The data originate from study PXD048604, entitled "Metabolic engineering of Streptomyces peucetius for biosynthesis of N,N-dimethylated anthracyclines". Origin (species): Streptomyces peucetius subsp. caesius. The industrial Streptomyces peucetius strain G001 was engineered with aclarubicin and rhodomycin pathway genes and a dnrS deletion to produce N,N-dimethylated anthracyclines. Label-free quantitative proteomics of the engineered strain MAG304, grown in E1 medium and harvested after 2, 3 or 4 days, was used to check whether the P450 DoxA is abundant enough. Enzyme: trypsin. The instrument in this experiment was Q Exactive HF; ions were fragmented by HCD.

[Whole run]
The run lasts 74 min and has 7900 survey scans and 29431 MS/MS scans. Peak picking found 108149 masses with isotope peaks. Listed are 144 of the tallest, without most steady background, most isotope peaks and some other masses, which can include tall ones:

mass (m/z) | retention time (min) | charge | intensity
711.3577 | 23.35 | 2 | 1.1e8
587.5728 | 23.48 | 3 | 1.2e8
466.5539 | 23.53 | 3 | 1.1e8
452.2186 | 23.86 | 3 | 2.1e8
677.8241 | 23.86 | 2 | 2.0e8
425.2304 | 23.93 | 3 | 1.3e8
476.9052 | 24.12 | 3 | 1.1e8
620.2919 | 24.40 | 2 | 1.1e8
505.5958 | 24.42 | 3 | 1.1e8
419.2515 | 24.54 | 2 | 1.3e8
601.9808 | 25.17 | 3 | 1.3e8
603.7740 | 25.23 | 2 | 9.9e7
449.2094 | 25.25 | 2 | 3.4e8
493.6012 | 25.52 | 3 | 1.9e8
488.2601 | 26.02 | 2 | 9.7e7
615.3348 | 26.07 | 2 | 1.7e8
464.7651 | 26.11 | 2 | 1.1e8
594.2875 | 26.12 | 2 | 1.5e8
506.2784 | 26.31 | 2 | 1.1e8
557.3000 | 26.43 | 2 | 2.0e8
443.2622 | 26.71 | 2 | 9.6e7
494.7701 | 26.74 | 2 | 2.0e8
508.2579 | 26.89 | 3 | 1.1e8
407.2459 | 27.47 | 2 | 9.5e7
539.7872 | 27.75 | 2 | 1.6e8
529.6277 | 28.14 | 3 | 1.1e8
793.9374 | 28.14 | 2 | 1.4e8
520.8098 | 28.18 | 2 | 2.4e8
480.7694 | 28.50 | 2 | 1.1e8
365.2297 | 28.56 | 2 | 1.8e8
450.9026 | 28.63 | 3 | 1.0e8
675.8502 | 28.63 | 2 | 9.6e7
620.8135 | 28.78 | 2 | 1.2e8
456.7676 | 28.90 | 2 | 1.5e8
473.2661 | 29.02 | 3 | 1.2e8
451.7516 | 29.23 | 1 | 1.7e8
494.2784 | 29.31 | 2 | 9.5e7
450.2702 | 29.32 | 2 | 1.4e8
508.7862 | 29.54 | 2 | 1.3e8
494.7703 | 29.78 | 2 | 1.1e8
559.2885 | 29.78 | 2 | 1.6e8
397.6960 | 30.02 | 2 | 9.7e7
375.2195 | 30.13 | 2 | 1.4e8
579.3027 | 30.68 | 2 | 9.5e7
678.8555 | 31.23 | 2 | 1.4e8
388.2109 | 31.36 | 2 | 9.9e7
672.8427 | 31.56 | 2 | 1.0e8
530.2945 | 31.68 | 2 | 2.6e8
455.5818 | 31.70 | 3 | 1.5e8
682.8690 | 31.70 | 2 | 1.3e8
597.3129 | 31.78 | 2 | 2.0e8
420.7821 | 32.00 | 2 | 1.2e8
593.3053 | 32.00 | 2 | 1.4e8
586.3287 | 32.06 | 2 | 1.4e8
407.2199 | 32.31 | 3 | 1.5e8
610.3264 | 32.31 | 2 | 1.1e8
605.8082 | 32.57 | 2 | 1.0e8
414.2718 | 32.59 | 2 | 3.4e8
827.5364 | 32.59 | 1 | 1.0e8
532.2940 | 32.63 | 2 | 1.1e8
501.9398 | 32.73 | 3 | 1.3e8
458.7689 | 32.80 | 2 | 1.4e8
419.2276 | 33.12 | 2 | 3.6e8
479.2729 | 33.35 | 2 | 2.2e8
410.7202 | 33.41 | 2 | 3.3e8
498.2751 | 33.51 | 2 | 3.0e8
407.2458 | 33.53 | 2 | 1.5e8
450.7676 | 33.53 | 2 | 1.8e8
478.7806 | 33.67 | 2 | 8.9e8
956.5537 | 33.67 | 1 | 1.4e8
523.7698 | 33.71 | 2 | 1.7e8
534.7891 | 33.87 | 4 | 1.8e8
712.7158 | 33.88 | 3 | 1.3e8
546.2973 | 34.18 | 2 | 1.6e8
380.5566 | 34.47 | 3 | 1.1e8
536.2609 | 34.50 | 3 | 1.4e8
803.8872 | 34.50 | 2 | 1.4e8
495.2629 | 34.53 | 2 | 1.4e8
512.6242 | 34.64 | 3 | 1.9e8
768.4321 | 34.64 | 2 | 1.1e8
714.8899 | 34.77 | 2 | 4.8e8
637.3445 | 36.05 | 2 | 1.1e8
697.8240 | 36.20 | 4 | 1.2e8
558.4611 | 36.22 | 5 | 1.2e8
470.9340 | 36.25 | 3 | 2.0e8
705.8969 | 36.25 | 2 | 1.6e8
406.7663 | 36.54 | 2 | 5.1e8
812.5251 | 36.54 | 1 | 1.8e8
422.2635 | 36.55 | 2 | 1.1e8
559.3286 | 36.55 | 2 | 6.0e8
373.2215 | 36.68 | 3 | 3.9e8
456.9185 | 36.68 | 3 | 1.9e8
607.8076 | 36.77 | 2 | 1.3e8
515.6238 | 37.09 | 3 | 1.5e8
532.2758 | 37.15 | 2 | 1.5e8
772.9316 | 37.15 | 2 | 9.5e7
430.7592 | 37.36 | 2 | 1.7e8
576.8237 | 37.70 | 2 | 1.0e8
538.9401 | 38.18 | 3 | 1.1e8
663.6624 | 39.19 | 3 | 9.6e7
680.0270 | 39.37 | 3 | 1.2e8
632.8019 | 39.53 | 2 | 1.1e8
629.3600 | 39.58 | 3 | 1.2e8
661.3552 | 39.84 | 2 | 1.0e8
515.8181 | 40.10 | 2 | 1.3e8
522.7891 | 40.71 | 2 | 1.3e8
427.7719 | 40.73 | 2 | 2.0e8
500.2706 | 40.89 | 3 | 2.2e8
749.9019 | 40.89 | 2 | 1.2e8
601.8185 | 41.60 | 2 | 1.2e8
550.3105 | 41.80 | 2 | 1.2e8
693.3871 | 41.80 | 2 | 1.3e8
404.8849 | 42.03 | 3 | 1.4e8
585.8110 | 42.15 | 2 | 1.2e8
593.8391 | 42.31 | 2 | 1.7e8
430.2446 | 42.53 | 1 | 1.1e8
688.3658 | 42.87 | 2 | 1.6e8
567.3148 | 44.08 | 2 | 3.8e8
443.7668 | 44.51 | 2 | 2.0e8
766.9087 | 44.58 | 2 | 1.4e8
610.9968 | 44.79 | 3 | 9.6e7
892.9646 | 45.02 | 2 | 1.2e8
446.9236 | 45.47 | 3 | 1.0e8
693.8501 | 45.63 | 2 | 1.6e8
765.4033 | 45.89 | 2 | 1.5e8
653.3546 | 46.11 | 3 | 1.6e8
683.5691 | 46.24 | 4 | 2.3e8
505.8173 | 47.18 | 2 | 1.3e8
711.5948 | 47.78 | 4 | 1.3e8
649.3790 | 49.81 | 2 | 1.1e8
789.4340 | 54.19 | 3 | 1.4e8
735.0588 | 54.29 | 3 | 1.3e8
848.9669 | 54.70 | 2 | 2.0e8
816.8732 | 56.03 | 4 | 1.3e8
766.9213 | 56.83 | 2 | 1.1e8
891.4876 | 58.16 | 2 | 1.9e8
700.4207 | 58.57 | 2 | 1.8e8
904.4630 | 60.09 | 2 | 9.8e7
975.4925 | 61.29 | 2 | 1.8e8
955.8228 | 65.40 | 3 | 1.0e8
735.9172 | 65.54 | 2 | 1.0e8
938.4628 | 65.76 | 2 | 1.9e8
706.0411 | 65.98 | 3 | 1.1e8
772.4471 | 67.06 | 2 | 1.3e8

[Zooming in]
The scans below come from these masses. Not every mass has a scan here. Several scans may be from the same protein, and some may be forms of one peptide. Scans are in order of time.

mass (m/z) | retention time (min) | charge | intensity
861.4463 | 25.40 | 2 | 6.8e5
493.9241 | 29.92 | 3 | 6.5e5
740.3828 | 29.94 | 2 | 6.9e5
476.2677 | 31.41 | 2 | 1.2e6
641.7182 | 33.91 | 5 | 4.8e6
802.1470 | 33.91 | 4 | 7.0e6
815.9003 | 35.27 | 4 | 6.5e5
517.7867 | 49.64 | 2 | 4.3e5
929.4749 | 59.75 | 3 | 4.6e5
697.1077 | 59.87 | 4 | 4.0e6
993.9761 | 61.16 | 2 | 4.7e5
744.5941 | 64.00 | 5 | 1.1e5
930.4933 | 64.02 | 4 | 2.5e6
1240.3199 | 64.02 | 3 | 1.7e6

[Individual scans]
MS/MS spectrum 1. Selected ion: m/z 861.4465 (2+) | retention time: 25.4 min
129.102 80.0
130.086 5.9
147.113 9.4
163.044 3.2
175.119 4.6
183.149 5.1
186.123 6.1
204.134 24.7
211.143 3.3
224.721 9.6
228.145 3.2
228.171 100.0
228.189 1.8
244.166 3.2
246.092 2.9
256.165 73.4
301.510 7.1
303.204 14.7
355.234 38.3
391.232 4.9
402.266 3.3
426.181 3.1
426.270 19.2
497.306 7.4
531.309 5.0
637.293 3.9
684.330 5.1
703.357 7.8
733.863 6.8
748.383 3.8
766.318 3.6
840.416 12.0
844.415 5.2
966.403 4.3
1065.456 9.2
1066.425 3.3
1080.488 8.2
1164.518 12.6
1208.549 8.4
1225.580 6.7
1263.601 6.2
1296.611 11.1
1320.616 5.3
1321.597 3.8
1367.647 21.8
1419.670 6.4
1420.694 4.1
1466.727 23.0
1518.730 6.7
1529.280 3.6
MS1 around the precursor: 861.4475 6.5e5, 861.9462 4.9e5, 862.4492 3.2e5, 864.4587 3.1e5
Suggested sequence: (cam)-VVVAAQQEHGDEVVGK [70%]; else something else [30%]
From: DsbA family protein (OGH68_11995, A0ABY6I830), if the peptide is right
Fragment matches: y1 (147.113), y2 (204.134), y3 (303.204), y4 (402.266), y5 (531.309), y7 (703.357), y8 (840.416), y11 (1225.580), y12 (1296.611), y13 (1367.647), y13²⁺ (684.330), y14 (1466.727), y14²⁺ (733.863), b2 (256.165), b3 (355.234), b4 (426.270), b5 (497.306), b12 (1320.616), b13 (1419.670), b14 (1518.730), y1-NH3 (130.086), y2-H2O (186.123), y10-NH3 (1080.488), y11-NH3 (1208.549), a1 (129.102), a2 (228.171)

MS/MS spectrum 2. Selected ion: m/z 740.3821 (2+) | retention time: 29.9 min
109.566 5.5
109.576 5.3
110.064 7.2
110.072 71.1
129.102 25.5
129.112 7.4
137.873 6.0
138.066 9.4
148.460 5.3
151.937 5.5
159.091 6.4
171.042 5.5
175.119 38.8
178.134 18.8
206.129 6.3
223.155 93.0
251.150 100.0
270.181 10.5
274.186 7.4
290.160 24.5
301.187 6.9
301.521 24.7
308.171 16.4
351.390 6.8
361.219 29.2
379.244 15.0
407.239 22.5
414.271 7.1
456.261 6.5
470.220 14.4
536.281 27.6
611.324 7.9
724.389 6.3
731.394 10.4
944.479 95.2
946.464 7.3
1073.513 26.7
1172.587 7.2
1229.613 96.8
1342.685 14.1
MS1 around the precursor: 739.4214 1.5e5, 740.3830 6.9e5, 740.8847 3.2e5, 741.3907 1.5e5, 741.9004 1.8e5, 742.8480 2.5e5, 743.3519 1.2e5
Suggested sequence: HLGVEPSGGVADVSR [99%]
From: Daunorubicin/doxorubicin biosynthesis enzyme (dnrX, O68501)
Fragment matches: y1 (175.119), y3 (361.219), y10 (944.479), y11 (1073.513), y12 (1172.587), y13 (1229.613), y14 (1342.685), b2 (251.150), b3 (308.171), b4 (407.239), b5 (536.281), b3-H2O (290.160), a2 (223.155), a4 (379.244), internal LGV (270.181), imm H (110.072), imm R (129.112)

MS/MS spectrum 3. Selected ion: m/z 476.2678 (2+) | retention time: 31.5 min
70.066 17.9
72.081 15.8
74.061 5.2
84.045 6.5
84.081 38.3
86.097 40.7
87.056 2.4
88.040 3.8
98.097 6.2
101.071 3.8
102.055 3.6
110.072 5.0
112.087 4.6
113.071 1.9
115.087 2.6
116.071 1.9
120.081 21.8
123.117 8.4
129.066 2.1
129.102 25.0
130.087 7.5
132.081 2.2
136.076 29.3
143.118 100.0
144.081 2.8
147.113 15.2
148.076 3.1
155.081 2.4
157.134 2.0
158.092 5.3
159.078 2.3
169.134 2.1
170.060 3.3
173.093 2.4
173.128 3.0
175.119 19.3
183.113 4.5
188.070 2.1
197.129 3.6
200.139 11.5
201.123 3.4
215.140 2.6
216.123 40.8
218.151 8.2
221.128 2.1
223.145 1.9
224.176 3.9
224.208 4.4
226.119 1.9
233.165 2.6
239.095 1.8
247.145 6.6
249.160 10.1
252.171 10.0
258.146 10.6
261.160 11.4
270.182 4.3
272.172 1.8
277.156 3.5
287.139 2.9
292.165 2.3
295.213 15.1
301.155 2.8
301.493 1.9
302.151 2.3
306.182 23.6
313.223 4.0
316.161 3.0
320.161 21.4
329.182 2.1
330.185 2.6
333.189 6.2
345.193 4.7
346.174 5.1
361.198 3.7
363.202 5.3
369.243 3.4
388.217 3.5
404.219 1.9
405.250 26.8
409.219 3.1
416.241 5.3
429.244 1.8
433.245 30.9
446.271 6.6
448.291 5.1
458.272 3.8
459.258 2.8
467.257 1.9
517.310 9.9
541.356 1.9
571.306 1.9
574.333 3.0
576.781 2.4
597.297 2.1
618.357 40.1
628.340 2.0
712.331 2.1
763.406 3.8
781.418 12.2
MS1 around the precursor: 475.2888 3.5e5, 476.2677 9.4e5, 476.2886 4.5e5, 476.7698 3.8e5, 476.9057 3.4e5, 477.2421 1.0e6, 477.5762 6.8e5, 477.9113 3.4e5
Suggested sequence: (cam)-LYTALGTR [85%]; else something else [15%]
From: DsbA family protein (OGH68_11995, A0ABY6I830)
Fragment matches: y1 (175.119), y3 (333.189), y4 (446.271), y5 (517.310), y6 (618.357), y7 (781.418), y1-NH3 (158.092), y4-NH3 (429.244), y7-H2O (763.406), a1 (143.118), a2 (306.182), prec-H2O²⁺ (467.257), imm T (74.061), imm L/I (86.097), imm R-NH3 (112.087), imm Y (136.076)

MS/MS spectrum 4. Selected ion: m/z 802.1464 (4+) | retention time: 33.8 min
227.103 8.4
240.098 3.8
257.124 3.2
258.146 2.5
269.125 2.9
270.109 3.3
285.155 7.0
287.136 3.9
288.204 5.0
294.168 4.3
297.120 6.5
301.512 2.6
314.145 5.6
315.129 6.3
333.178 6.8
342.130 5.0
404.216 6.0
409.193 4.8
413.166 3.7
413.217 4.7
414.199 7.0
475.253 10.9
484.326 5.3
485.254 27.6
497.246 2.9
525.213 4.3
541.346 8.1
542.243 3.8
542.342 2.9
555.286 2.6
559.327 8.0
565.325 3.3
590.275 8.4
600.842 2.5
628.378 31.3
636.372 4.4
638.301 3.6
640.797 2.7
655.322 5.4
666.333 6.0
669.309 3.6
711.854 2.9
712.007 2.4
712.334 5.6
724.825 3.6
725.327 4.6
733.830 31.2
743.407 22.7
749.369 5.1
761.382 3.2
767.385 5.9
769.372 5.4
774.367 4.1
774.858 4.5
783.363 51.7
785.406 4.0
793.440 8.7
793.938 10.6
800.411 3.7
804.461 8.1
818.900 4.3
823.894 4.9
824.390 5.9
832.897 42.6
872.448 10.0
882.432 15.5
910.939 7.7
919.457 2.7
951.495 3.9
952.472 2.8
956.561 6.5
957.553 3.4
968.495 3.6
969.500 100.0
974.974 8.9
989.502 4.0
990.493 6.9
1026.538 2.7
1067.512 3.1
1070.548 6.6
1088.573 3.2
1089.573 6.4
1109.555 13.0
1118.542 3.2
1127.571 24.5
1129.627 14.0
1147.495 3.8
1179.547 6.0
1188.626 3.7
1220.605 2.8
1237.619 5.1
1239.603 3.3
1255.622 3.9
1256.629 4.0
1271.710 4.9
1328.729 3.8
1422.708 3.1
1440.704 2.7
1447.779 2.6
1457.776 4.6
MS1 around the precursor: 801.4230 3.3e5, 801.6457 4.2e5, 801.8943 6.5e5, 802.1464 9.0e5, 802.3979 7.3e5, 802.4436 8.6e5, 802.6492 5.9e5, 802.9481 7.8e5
Suggested sequence: HRDKETPEADTGEVVVGQQGTPEDSGPVLR at M+2 [99%]
Fragment matches: y2 (288.204), y4 (484.326), y5 (541.346), y6 (628.378), y7 (743.407), y8 (872.448), y9 (969.500), y9²⁺ (485.254), y10 (1070.548), y11 (1127.571), y12 (1255.622), y14 (1440.704), b2 (294.168), b3 (409.193), b5 (666.333), b6 (767.385), b8²⁺ (497.246), b10 (1179.547), b10²⁺ (590.275), b11²⁺ (640.797), b12²⁺ (669.309), b13²⁺ (733.830), b14²⁺ (783.363), b15²⁺ (832.897), b16²⁺ (882.432), b17²⁺ (910.939), b18²⁺ (974.974), b20²⁺ (1067.512), b20³⁺ (712.007), y9-H2O (951.495), y9-NH3 (952.472), y11-H2O (1109.555), y11-H2O²⁺ (555.286), y12-H2O (1237.619), y14-H2O (1422.708), y14-H2O²⁺ (711.854), y15-H2O²⁺ (761.382), b6-H2O (749.369), b13-H2O²⁺ (724.825), b14-NH3²⁺ (774.858), b15-H2O²⁺ (823.894), b15-NH3²⁺ (824.390), internal PE (227.103), internal QQ (257.124), internal KE (258.146), internal QGT-H2O (269.125), internal VGQ (285.155), internal QGT (287.136), internal GQQ (314.145), internal PED (342.130), internal PEAD (413.166), internal VGQQ (413.217), b13-H2O²⁺ isotope (725.327), y12 isotope (1256.629)

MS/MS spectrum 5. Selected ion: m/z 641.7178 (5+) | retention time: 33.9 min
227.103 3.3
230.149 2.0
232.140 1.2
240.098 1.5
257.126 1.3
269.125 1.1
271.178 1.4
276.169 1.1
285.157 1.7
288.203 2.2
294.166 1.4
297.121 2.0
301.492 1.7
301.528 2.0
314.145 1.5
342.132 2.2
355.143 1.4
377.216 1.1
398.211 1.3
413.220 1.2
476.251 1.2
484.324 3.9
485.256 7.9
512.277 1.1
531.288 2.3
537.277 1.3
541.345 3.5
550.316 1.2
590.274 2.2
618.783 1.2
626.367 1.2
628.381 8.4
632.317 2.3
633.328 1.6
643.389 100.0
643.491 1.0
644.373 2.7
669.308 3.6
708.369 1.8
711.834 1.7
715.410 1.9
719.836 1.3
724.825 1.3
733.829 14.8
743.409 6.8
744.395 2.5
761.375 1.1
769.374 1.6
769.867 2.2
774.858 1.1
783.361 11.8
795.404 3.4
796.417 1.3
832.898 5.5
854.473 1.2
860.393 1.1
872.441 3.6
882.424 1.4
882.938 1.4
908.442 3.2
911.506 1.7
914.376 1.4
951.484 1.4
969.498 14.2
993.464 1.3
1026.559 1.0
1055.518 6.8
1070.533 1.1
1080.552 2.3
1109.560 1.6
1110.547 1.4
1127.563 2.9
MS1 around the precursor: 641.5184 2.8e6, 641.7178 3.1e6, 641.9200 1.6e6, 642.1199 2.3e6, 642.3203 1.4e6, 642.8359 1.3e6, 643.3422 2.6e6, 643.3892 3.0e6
Suggested sequence: HRDKETPEADTGEVVVGQQGTPEDSGPVLR at M+1 [90%]
Fragment matches: y2 (288.203), y4 (484.324), y5 (541.345), y5²⁺ (271.178), y6 (628.381), y7 (743.409), y8 (872.441), y9 (969.498), y9²⁺ (485.256), y10 (1070.533), y11 (1127.563), b2 (294.166), b8 (993.464), b10²⁺ (590.274), b12²⁺ (669.308), b13²⁺ (733.829), b14²⁺ (783.361), b15²⁺ (832.898), b16²⁺ (882.424), y9-H2O (951.484), y9-H2O²⁺ (476.251), y11-H2O (1109.560), y11-NH3 (1110.547), y15-H2O²⁺ (761.375), b13-H2O²⁺ (724.825), b14-NH3²⁺ (774.858), internal VGQ (285.157), internal GQQ (314.145), internal PED (342.132)

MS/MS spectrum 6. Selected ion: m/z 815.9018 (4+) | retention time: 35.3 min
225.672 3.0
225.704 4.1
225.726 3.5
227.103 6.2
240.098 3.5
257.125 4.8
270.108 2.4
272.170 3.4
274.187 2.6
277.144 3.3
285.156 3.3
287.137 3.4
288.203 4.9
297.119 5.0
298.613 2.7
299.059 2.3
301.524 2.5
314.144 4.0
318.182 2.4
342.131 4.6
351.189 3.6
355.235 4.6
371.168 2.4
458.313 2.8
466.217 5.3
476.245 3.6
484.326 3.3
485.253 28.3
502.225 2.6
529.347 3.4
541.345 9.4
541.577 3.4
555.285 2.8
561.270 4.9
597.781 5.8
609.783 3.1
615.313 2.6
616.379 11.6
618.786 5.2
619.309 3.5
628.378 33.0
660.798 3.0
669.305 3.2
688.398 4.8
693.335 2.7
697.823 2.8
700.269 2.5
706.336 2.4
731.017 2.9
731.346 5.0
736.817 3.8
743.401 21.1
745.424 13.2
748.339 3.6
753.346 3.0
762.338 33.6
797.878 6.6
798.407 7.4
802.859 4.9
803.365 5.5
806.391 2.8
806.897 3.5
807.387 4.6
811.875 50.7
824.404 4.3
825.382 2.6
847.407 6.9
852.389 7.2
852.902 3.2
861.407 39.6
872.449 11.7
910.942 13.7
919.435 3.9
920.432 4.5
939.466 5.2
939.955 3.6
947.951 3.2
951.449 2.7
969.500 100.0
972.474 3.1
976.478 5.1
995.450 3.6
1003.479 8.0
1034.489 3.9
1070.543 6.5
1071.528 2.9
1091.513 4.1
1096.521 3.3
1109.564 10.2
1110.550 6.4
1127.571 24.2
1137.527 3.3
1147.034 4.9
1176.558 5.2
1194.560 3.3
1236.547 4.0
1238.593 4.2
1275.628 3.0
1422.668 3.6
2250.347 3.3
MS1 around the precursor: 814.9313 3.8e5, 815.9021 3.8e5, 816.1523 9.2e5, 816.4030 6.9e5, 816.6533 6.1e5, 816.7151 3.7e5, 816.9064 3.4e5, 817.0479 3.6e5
Suggested sequence: (cam)-HRDKETPEADTGEVVVGQQGTPEDSGPVLR [35%]; else H(cam)RDKETPEADTGEVVVGQQGTPEDSGPVLR [35%]; else something else [30%]
Localization is not certain.
Fragment matches, assuming the first: y2 (288.203), y4 (484.326), y5 (541.345), y6 (628.378), y7 (743.401), y8 (872.449), y9 (969.500), y9²⁺ (485.253), y10 (1070.543), y11 (1127.571), b2 (351.189), b3 (466.217), b6 (824.404), b9²⁺ (561.270), b10 (1236.547), b10²⁺ (618.786), b11²⁺ (669.305), b12²⁺ (697.823), b13²⁺ (762.338), b14²⁺ (811.875), b15²⁺ (861.407), b16²⁺ (910.942), b18²⁺ (1003.479), b20³⁺ (731.017), y9-H2O²⁺ (476.245), y11-H2O (1109.564), y11-NH3 (1110.550), y11-H2O²⁺ (555.285), y12-NH3 (1238.593), y12-H2O²⁺ (619.309), b5-NH3 (706.336), b6-H2O (806.391), b10-H2O²⁺ (609.783), b11-NH3²⁺ (660.798), b14-H2O²⁺ (802.859), b14-NH3²⁺ (803.365), b15-NH3²⁺ (852.902), b21-H2O²⁺ (1137.527), internal PE (227.103), internal QQ (257.125), internal VGQ (285.156), internal QGT (287.137), internal GQQ (314.144), internal PED (342.131), internal VVVG (355.235), internal GQQG (371.168), b20³⁺ isotope (731.346)

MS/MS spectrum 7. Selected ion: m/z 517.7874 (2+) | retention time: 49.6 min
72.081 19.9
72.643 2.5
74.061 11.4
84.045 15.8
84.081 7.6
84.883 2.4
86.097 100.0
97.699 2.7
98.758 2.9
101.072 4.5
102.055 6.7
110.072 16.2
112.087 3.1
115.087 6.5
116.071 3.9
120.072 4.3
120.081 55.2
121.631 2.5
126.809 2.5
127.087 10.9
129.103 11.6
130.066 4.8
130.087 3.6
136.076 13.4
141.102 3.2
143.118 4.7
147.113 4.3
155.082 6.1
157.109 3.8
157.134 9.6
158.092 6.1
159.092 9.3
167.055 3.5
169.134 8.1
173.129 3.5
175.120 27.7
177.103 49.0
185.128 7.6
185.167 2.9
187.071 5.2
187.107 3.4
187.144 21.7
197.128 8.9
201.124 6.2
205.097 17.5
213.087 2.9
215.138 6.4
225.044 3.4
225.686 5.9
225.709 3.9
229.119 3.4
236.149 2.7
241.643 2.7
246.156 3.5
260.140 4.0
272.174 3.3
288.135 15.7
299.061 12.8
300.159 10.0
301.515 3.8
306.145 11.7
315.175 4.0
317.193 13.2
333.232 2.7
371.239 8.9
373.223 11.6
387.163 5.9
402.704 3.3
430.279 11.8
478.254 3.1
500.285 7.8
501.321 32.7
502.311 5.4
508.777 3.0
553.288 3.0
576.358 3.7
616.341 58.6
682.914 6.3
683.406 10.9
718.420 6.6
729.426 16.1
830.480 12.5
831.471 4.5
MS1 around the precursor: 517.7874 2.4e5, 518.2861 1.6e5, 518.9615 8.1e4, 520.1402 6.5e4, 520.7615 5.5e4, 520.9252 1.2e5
Suggested sequence: GFTLDALAAR [99%]
From: XRE family transcriptional regulator (OGH68_05000, A0ABY6I1P4)
Fragment matches: y1 (175.120), y2 (246.156), y3 (317.193), y4 (430.279), y5 (501.321), y6 (616.341), y7 (729.426), y8 (830.480), b2 (205.097), b3 (306.145), y1-H2O (157.109), y1-NH3 (158.092), y6-NH3²⁺ (300.159), b3-H2O (288.135), a2 (177.103), prec-H2O²⁺ (508.777), internal AL-CO (157.134), internal AL (185.128), internal DA (187.071), internal TL-CO (187.144), internal TL-H2O (197.128), internal LD-CO (201.124), internal TL (215.138), internal LD (229.119), imm T (74.061), imm L/I (86.097), imm R-NH3 (112.087), imm F (120.081)

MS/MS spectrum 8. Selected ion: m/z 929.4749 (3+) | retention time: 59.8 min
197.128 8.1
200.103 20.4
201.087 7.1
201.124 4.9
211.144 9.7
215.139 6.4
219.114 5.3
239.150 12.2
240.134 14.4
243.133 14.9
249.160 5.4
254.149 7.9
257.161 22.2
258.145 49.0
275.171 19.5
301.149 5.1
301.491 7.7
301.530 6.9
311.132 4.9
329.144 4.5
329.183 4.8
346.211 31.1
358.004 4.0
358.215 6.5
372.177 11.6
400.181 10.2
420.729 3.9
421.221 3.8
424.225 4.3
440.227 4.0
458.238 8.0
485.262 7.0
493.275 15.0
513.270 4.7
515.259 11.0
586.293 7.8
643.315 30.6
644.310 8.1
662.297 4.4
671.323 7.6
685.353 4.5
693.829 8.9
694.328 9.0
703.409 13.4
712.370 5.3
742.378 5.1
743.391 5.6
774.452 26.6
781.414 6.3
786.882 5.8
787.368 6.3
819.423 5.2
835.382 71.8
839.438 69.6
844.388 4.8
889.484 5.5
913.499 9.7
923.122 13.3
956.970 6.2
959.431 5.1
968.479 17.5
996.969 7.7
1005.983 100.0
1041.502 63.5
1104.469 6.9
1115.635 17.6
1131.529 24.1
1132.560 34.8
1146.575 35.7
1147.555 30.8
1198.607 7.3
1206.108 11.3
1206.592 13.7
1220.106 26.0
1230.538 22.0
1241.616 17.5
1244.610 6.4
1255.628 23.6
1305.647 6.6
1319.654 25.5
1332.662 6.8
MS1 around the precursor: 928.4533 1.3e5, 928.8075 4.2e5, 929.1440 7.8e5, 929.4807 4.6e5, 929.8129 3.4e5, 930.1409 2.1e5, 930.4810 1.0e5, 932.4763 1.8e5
Suggested sequence: GAAEALMEADRDRPADLLDAPLFAQK at M+2 [99%]
Fragment matches: y2 (275.171), y3 (346.211), y4 (493.275), y6 (703.409), y7 (774.452), y8 (889.484), y10 (1115.635), y16²⁺ (913.499), b3 (200.103), b4 (329.144), b5 (400.181), b6 (513.270), b7 (644.310), b9 (844.388), b10 (959.431), b12 (1230.538), b13²⁺ (693.829), b16²⁺ (835.382), b19²⁺ (1005.983), b20²⁺ (1041.502), b22²⁺ (1146.575), b23²⁺ (1220.106), b24²⁺ (1255.628), b25²⁺ (1319.654), y2-H2O (257.161), y2-NH3 (258.145), y3-NH3 (329.183), b4-H2O (311.132), b19-H2O²⁺ (996.969), a4 (301.149), prec-NH3³⁺ (923.122), internal AE (201.087), internal PL (211.144), internal FA (219.114), internal PLF (358.215), internal DRPA (440.227), b13²⁺ isotope (694.328)

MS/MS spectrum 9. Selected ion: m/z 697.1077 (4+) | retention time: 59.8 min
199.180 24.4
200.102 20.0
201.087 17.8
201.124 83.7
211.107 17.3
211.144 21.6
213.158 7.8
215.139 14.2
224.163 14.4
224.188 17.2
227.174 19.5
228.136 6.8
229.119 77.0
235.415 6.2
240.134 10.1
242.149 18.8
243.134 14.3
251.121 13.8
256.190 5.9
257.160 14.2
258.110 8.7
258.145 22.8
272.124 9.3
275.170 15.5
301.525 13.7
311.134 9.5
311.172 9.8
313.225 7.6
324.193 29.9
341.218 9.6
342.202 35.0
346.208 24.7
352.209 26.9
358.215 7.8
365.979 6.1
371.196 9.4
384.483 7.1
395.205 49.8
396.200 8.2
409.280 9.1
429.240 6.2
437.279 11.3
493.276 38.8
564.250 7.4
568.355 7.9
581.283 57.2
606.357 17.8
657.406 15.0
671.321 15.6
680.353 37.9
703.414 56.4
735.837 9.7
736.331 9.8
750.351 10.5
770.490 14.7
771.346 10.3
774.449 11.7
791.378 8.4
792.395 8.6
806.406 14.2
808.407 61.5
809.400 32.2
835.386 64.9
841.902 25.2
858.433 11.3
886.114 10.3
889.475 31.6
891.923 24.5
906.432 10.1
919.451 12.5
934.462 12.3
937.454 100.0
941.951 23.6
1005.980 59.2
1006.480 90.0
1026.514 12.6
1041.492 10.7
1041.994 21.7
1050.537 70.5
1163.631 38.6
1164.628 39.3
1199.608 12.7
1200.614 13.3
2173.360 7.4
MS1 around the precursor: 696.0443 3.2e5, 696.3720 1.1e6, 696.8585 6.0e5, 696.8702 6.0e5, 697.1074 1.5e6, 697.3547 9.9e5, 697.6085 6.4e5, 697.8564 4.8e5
Suggested sequence: GAAEALMEADRDRPADLLDAPLFAQK at M+1 [90%]
Fragment matches: y2 (275.170), y3 (346.208), y4 (493.276), y5 (606.357), y6 (703.414), y6²⁺ (352.209), y7 (774.449), y8 (889.475), y24³⁺ (886.114), b3 (200.102), b16²⁺ (835.386), b17²⁺ (891.923), b19²⁺ (1005.980), b20²⁺ (1041.492), y2-H2O (257.160), y2-NH3 (258.145), b4-H2O (311.134), internal AAE (272.124), internal DLL (342.202), internal PLF (358.215), b19²⁺ isotope (1006.480), b20²⁺ isotope (1041.994)

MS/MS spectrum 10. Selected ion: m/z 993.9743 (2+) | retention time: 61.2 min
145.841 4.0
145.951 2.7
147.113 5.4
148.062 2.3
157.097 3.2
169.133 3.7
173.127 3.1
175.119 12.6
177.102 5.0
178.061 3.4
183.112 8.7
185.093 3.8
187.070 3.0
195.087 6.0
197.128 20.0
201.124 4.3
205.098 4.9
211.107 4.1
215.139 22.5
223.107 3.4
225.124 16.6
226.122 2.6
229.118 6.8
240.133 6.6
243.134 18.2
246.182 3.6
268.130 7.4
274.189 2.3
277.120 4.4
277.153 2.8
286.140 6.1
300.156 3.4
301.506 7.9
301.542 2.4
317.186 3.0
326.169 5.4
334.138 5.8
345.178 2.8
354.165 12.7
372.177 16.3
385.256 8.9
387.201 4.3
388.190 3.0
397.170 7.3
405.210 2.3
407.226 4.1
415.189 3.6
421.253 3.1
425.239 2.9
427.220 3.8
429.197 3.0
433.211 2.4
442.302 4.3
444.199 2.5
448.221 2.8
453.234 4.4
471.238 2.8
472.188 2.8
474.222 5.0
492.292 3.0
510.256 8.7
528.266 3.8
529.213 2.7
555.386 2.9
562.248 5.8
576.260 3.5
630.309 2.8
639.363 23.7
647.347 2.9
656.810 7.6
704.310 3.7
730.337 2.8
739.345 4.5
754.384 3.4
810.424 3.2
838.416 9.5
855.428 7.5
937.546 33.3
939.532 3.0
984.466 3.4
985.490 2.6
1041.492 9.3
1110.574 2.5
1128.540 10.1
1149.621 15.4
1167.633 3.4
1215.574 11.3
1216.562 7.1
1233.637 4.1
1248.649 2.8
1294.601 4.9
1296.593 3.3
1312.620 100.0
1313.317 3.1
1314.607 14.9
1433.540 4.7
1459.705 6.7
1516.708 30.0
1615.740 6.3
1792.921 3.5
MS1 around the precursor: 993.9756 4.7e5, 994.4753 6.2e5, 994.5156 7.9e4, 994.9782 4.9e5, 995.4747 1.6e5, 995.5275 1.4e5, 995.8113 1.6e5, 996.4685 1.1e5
Suggested sequence: EIEVGFPSSGETDFAFVR [99%]
Fragment matches: y1 (175.119), y2 (274.189), y3 (421.253), y4 (492.292), y5 (639.363), y6 (754.384), y7 (855.428), y8 (984.466), y9 (1041.492), y10 (1128.540), y11 (1215.574), y12 (1312.620), y12²⁺ (656.810), y13 (1459.705), y13²⁺ (730.337), y14 (1516.708), b2 (243.134), b3 (372.177), b4 (471.238), b5 (528.266), y7-NH3 (838.416), y12-H2O (1294.601), b2-H2O (225.124), b3-H2O (354.165), b4-H2O (453.234), b5-H2O (510.256), a2 (215.139), internal VG (157.097), internal GF-CO (177.102), internal PS (185.093), internal GE (187.070), internal EV-CO (201.124), internal GF (205.098), internal EV-H2O (211.107), internal EV (229.118), internal EVG-H2O (268.130), internal EVG (286.140), internal DFA (334.138), internal EVGF (433.211)

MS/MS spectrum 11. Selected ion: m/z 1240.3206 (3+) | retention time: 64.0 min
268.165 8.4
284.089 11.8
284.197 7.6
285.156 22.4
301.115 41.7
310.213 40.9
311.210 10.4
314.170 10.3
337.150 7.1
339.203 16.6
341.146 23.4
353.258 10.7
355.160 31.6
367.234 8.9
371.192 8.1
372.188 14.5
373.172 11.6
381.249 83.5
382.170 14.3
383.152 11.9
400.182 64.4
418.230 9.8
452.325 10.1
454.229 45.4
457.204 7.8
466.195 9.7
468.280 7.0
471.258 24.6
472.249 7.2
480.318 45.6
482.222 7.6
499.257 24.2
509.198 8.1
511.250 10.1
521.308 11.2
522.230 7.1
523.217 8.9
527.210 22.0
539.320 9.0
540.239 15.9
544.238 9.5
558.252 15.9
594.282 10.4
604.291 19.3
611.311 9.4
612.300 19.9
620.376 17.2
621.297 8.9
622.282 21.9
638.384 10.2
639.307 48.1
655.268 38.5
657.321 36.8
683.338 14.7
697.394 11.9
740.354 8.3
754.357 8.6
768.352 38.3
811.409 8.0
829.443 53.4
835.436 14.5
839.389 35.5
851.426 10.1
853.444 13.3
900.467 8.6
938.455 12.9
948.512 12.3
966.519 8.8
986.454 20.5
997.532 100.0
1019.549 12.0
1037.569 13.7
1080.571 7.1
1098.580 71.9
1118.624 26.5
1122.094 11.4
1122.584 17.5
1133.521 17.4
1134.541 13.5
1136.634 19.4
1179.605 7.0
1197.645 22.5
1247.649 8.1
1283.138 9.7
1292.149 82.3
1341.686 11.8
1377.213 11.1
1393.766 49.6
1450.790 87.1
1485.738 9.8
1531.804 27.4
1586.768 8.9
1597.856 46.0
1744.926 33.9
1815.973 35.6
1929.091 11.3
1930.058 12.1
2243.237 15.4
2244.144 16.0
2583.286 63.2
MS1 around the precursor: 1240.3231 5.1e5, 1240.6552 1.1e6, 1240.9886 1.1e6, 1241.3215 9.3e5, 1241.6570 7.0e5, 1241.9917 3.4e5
Suggested sequence: VGQDVGTPVIAVPGADGEQIAFFGPVVTPAPKGEEAAK [99%]
From: DsbA family protein (OGH68_11995, A0ABY6I830)
Fragment matches: y4 (418.230), y6 (604.291), y8 (829.443), y9 (900.467), y10 (997.532), y11 (1098.580), y12 (1197.645), y14 (1393.766), y14²⁺ (697.394), y15 (1450.790), y16 (1597.856), y17 (1744.926), y18 (1815.973), y22²⁺ (1122.094), y23²⁺ (1179.605), y26 (2583.286), y26²⁺ (1292.149), y27²⁺ (1341.686), y28²⁺ (1377.213), y31²⁺ (1531.804), b3 (285.156), b4 (400.182), b5 (499.257), b7 (657.321), b9 (853.444), b10 (966.519), b11 (1037.569), b12 (1136.634), y11-H2O (1080.571), y26-H2O²⁺ (1283.138), b4-H2O (382.170), b4-NH3 (383.152), b5-NH3 (482.222), b7-H2O (639.307), b9-H2O (835.436), b10-H2O (948.512), b11-H2O (1019.549), b12-H2O (1118.624), a4 (372.188), a5 (471.258), internal AVP (268.165), internal VIA (284.197), internal GQD (301.115), internal PVI (310.213), internal PGAD (341.146), internal EQI (371.192), internal DVGT (373.172), internal PVIA (381.249), internal PVIAV (480.318), internal PGADGE (527.210), internal PKGEEA (612.300)

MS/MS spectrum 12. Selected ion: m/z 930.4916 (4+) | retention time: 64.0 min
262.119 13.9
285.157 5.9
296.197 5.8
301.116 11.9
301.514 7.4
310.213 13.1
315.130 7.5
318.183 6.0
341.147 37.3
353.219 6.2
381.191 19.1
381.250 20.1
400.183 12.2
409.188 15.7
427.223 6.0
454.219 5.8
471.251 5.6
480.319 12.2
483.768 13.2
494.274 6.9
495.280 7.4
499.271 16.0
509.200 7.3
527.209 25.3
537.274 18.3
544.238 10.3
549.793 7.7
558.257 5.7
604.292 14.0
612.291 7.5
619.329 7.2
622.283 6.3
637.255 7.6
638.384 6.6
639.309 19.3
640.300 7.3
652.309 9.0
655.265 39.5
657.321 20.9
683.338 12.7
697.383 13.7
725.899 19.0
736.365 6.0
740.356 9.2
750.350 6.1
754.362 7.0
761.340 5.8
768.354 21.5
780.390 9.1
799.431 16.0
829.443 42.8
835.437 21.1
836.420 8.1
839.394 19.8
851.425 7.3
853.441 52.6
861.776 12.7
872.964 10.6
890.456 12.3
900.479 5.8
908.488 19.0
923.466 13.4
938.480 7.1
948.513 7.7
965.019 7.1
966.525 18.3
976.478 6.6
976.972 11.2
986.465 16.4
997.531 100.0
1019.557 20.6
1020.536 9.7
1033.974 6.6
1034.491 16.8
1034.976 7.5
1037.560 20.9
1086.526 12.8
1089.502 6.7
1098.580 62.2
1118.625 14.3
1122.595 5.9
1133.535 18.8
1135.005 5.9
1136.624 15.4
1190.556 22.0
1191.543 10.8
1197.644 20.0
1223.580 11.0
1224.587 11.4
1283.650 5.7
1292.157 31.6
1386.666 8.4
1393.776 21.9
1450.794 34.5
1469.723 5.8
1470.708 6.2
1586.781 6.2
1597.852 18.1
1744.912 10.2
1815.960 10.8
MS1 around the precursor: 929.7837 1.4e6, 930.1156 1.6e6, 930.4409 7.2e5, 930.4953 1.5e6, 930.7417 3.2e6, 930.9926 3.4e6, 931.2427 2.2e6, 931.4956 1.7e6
Same neutral mass as scan 11, at another charge and at about the same time. The peaks in common include that scan's y12, y14, y14²⁺, y15, y16, y17, y18 and y26²⁺.
Suggested sequence: VGQDVGTPVIAVPGADGEQIAFFGPVVTPAPKGEEAAK [99%]
From: DsbA family protein (OGH68_11995, A0ABY6I830)
Fragment matches: y6 (604.292), y8 (829.443), y9 (900.479), y10 (997.531), y10²⁺ (499.271), y11 (1098.580), y11²⁺ (549.793), y12 (1197.644), y14 (1393.776), y14²⁺ (697.383), y15 (1450.794), y15²⁺ (725.899), y16 (1597.852), y16²⁺ (799.431), y17 (1744.912), y17²⁺ (872.964), y18 (1815.960), y18²⁺ (908.488), y19²⁺ (965.019), y26²⁺ (1292.157), y26³⁺ (861.776), b3 (285.157), b4 (400.183), b7 (657.321), b8 (754.362), b9 (853.441), b10 (966.525), b11 (1037.560), b12 (1136.624), y26-NH3²⁺ (1283.650), b7-H2O (639.309), b7-NH3 (640.300), b8-H2O (736.365), b9-H2O (835.437), b9-NH3 (836.420), b10-H2O (948.513), b11-H2O (1019.557), b11-NH3 (1020.536), b12-H2O (1118.625), internal PVV (296.197), internal GQD (301.116), internal PVI (310.213), internal GEQ (315.130), internal PGAD (341.147), internal GPVV (353.219), internal PVIA (381.250), internal PVIAV (480.319), internal PGADGE (527.209)

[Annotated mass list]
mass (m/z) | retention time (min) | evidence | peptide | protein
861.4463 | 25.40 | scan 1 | (cam)-VVVAAQQEHGDEVVGK (uncertain) | DsbA family protein (A0ABY6I830), if the peptide is right
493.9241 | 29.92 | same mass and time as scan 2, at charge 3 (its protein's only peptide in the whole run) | HLGVEPSGGVADVSR | dnrX (rests on one peptide)
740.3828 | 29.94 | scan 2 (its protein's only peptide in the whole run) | HLGVEPSGGVADVSR | dnrX (rests on one peptide)
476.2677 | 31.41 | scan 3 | (cam)-LYTALGTR | DsbA family protein (A0ABY6I830)
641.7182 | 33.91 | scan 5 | HRDKETPEADTGEVVVGQQGTPEDSGPVLR at M+1 | -
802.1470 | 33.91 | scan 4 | HRDKETPEADTGEVVVGQQGTPEDSGPVLR at M+2 | -
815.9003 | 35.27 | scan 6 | (cam)-HRDKETPEADTGEVVVGQQGTPEDSGPVLR (only a guess) | -
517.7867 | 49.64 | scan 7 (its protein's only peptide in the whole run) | GFTLDALAAR | XRE family transcriptional regulator (A0ABY6I1P4) (rests on one peptide)
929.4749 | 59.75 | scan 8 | GAAEALMEADRDRPADLLDAPLFAQK at M+2 | -
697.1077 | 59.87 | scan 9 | GAAEALMEADRDRPADLLDAPLFAQK at M+1 | -
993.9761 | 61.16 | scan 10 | EIEVGFPSSGETDFAFVR | -
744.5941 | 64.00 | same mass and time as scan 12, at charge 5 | VGQDVGTPVIAVPGADGEQIAFFGPVVTPAPKGEEAAK | DsbA family protein (A0ABY6I830)
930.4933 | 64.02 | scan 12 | VGQDVGTPVIAVPGADGEQIAFFGPVVTPAPKGEEAAK | DsbA family protein (A0ABY6I830)
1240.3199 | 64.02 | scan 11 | VGQDVGTPVIAVPGADGEQIAFFGPVVTPAPKGEEAAK | DsbA family protein (A0ABY6I830)

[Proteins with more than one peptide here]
- Scans 3, 11 and 12: 2 peptides of DsbA family protein (OGH68_11995, A0ABY6I830). These scans cover residues 90-97 and 147-184 of its 212 residues. Scan 1 may belong here too.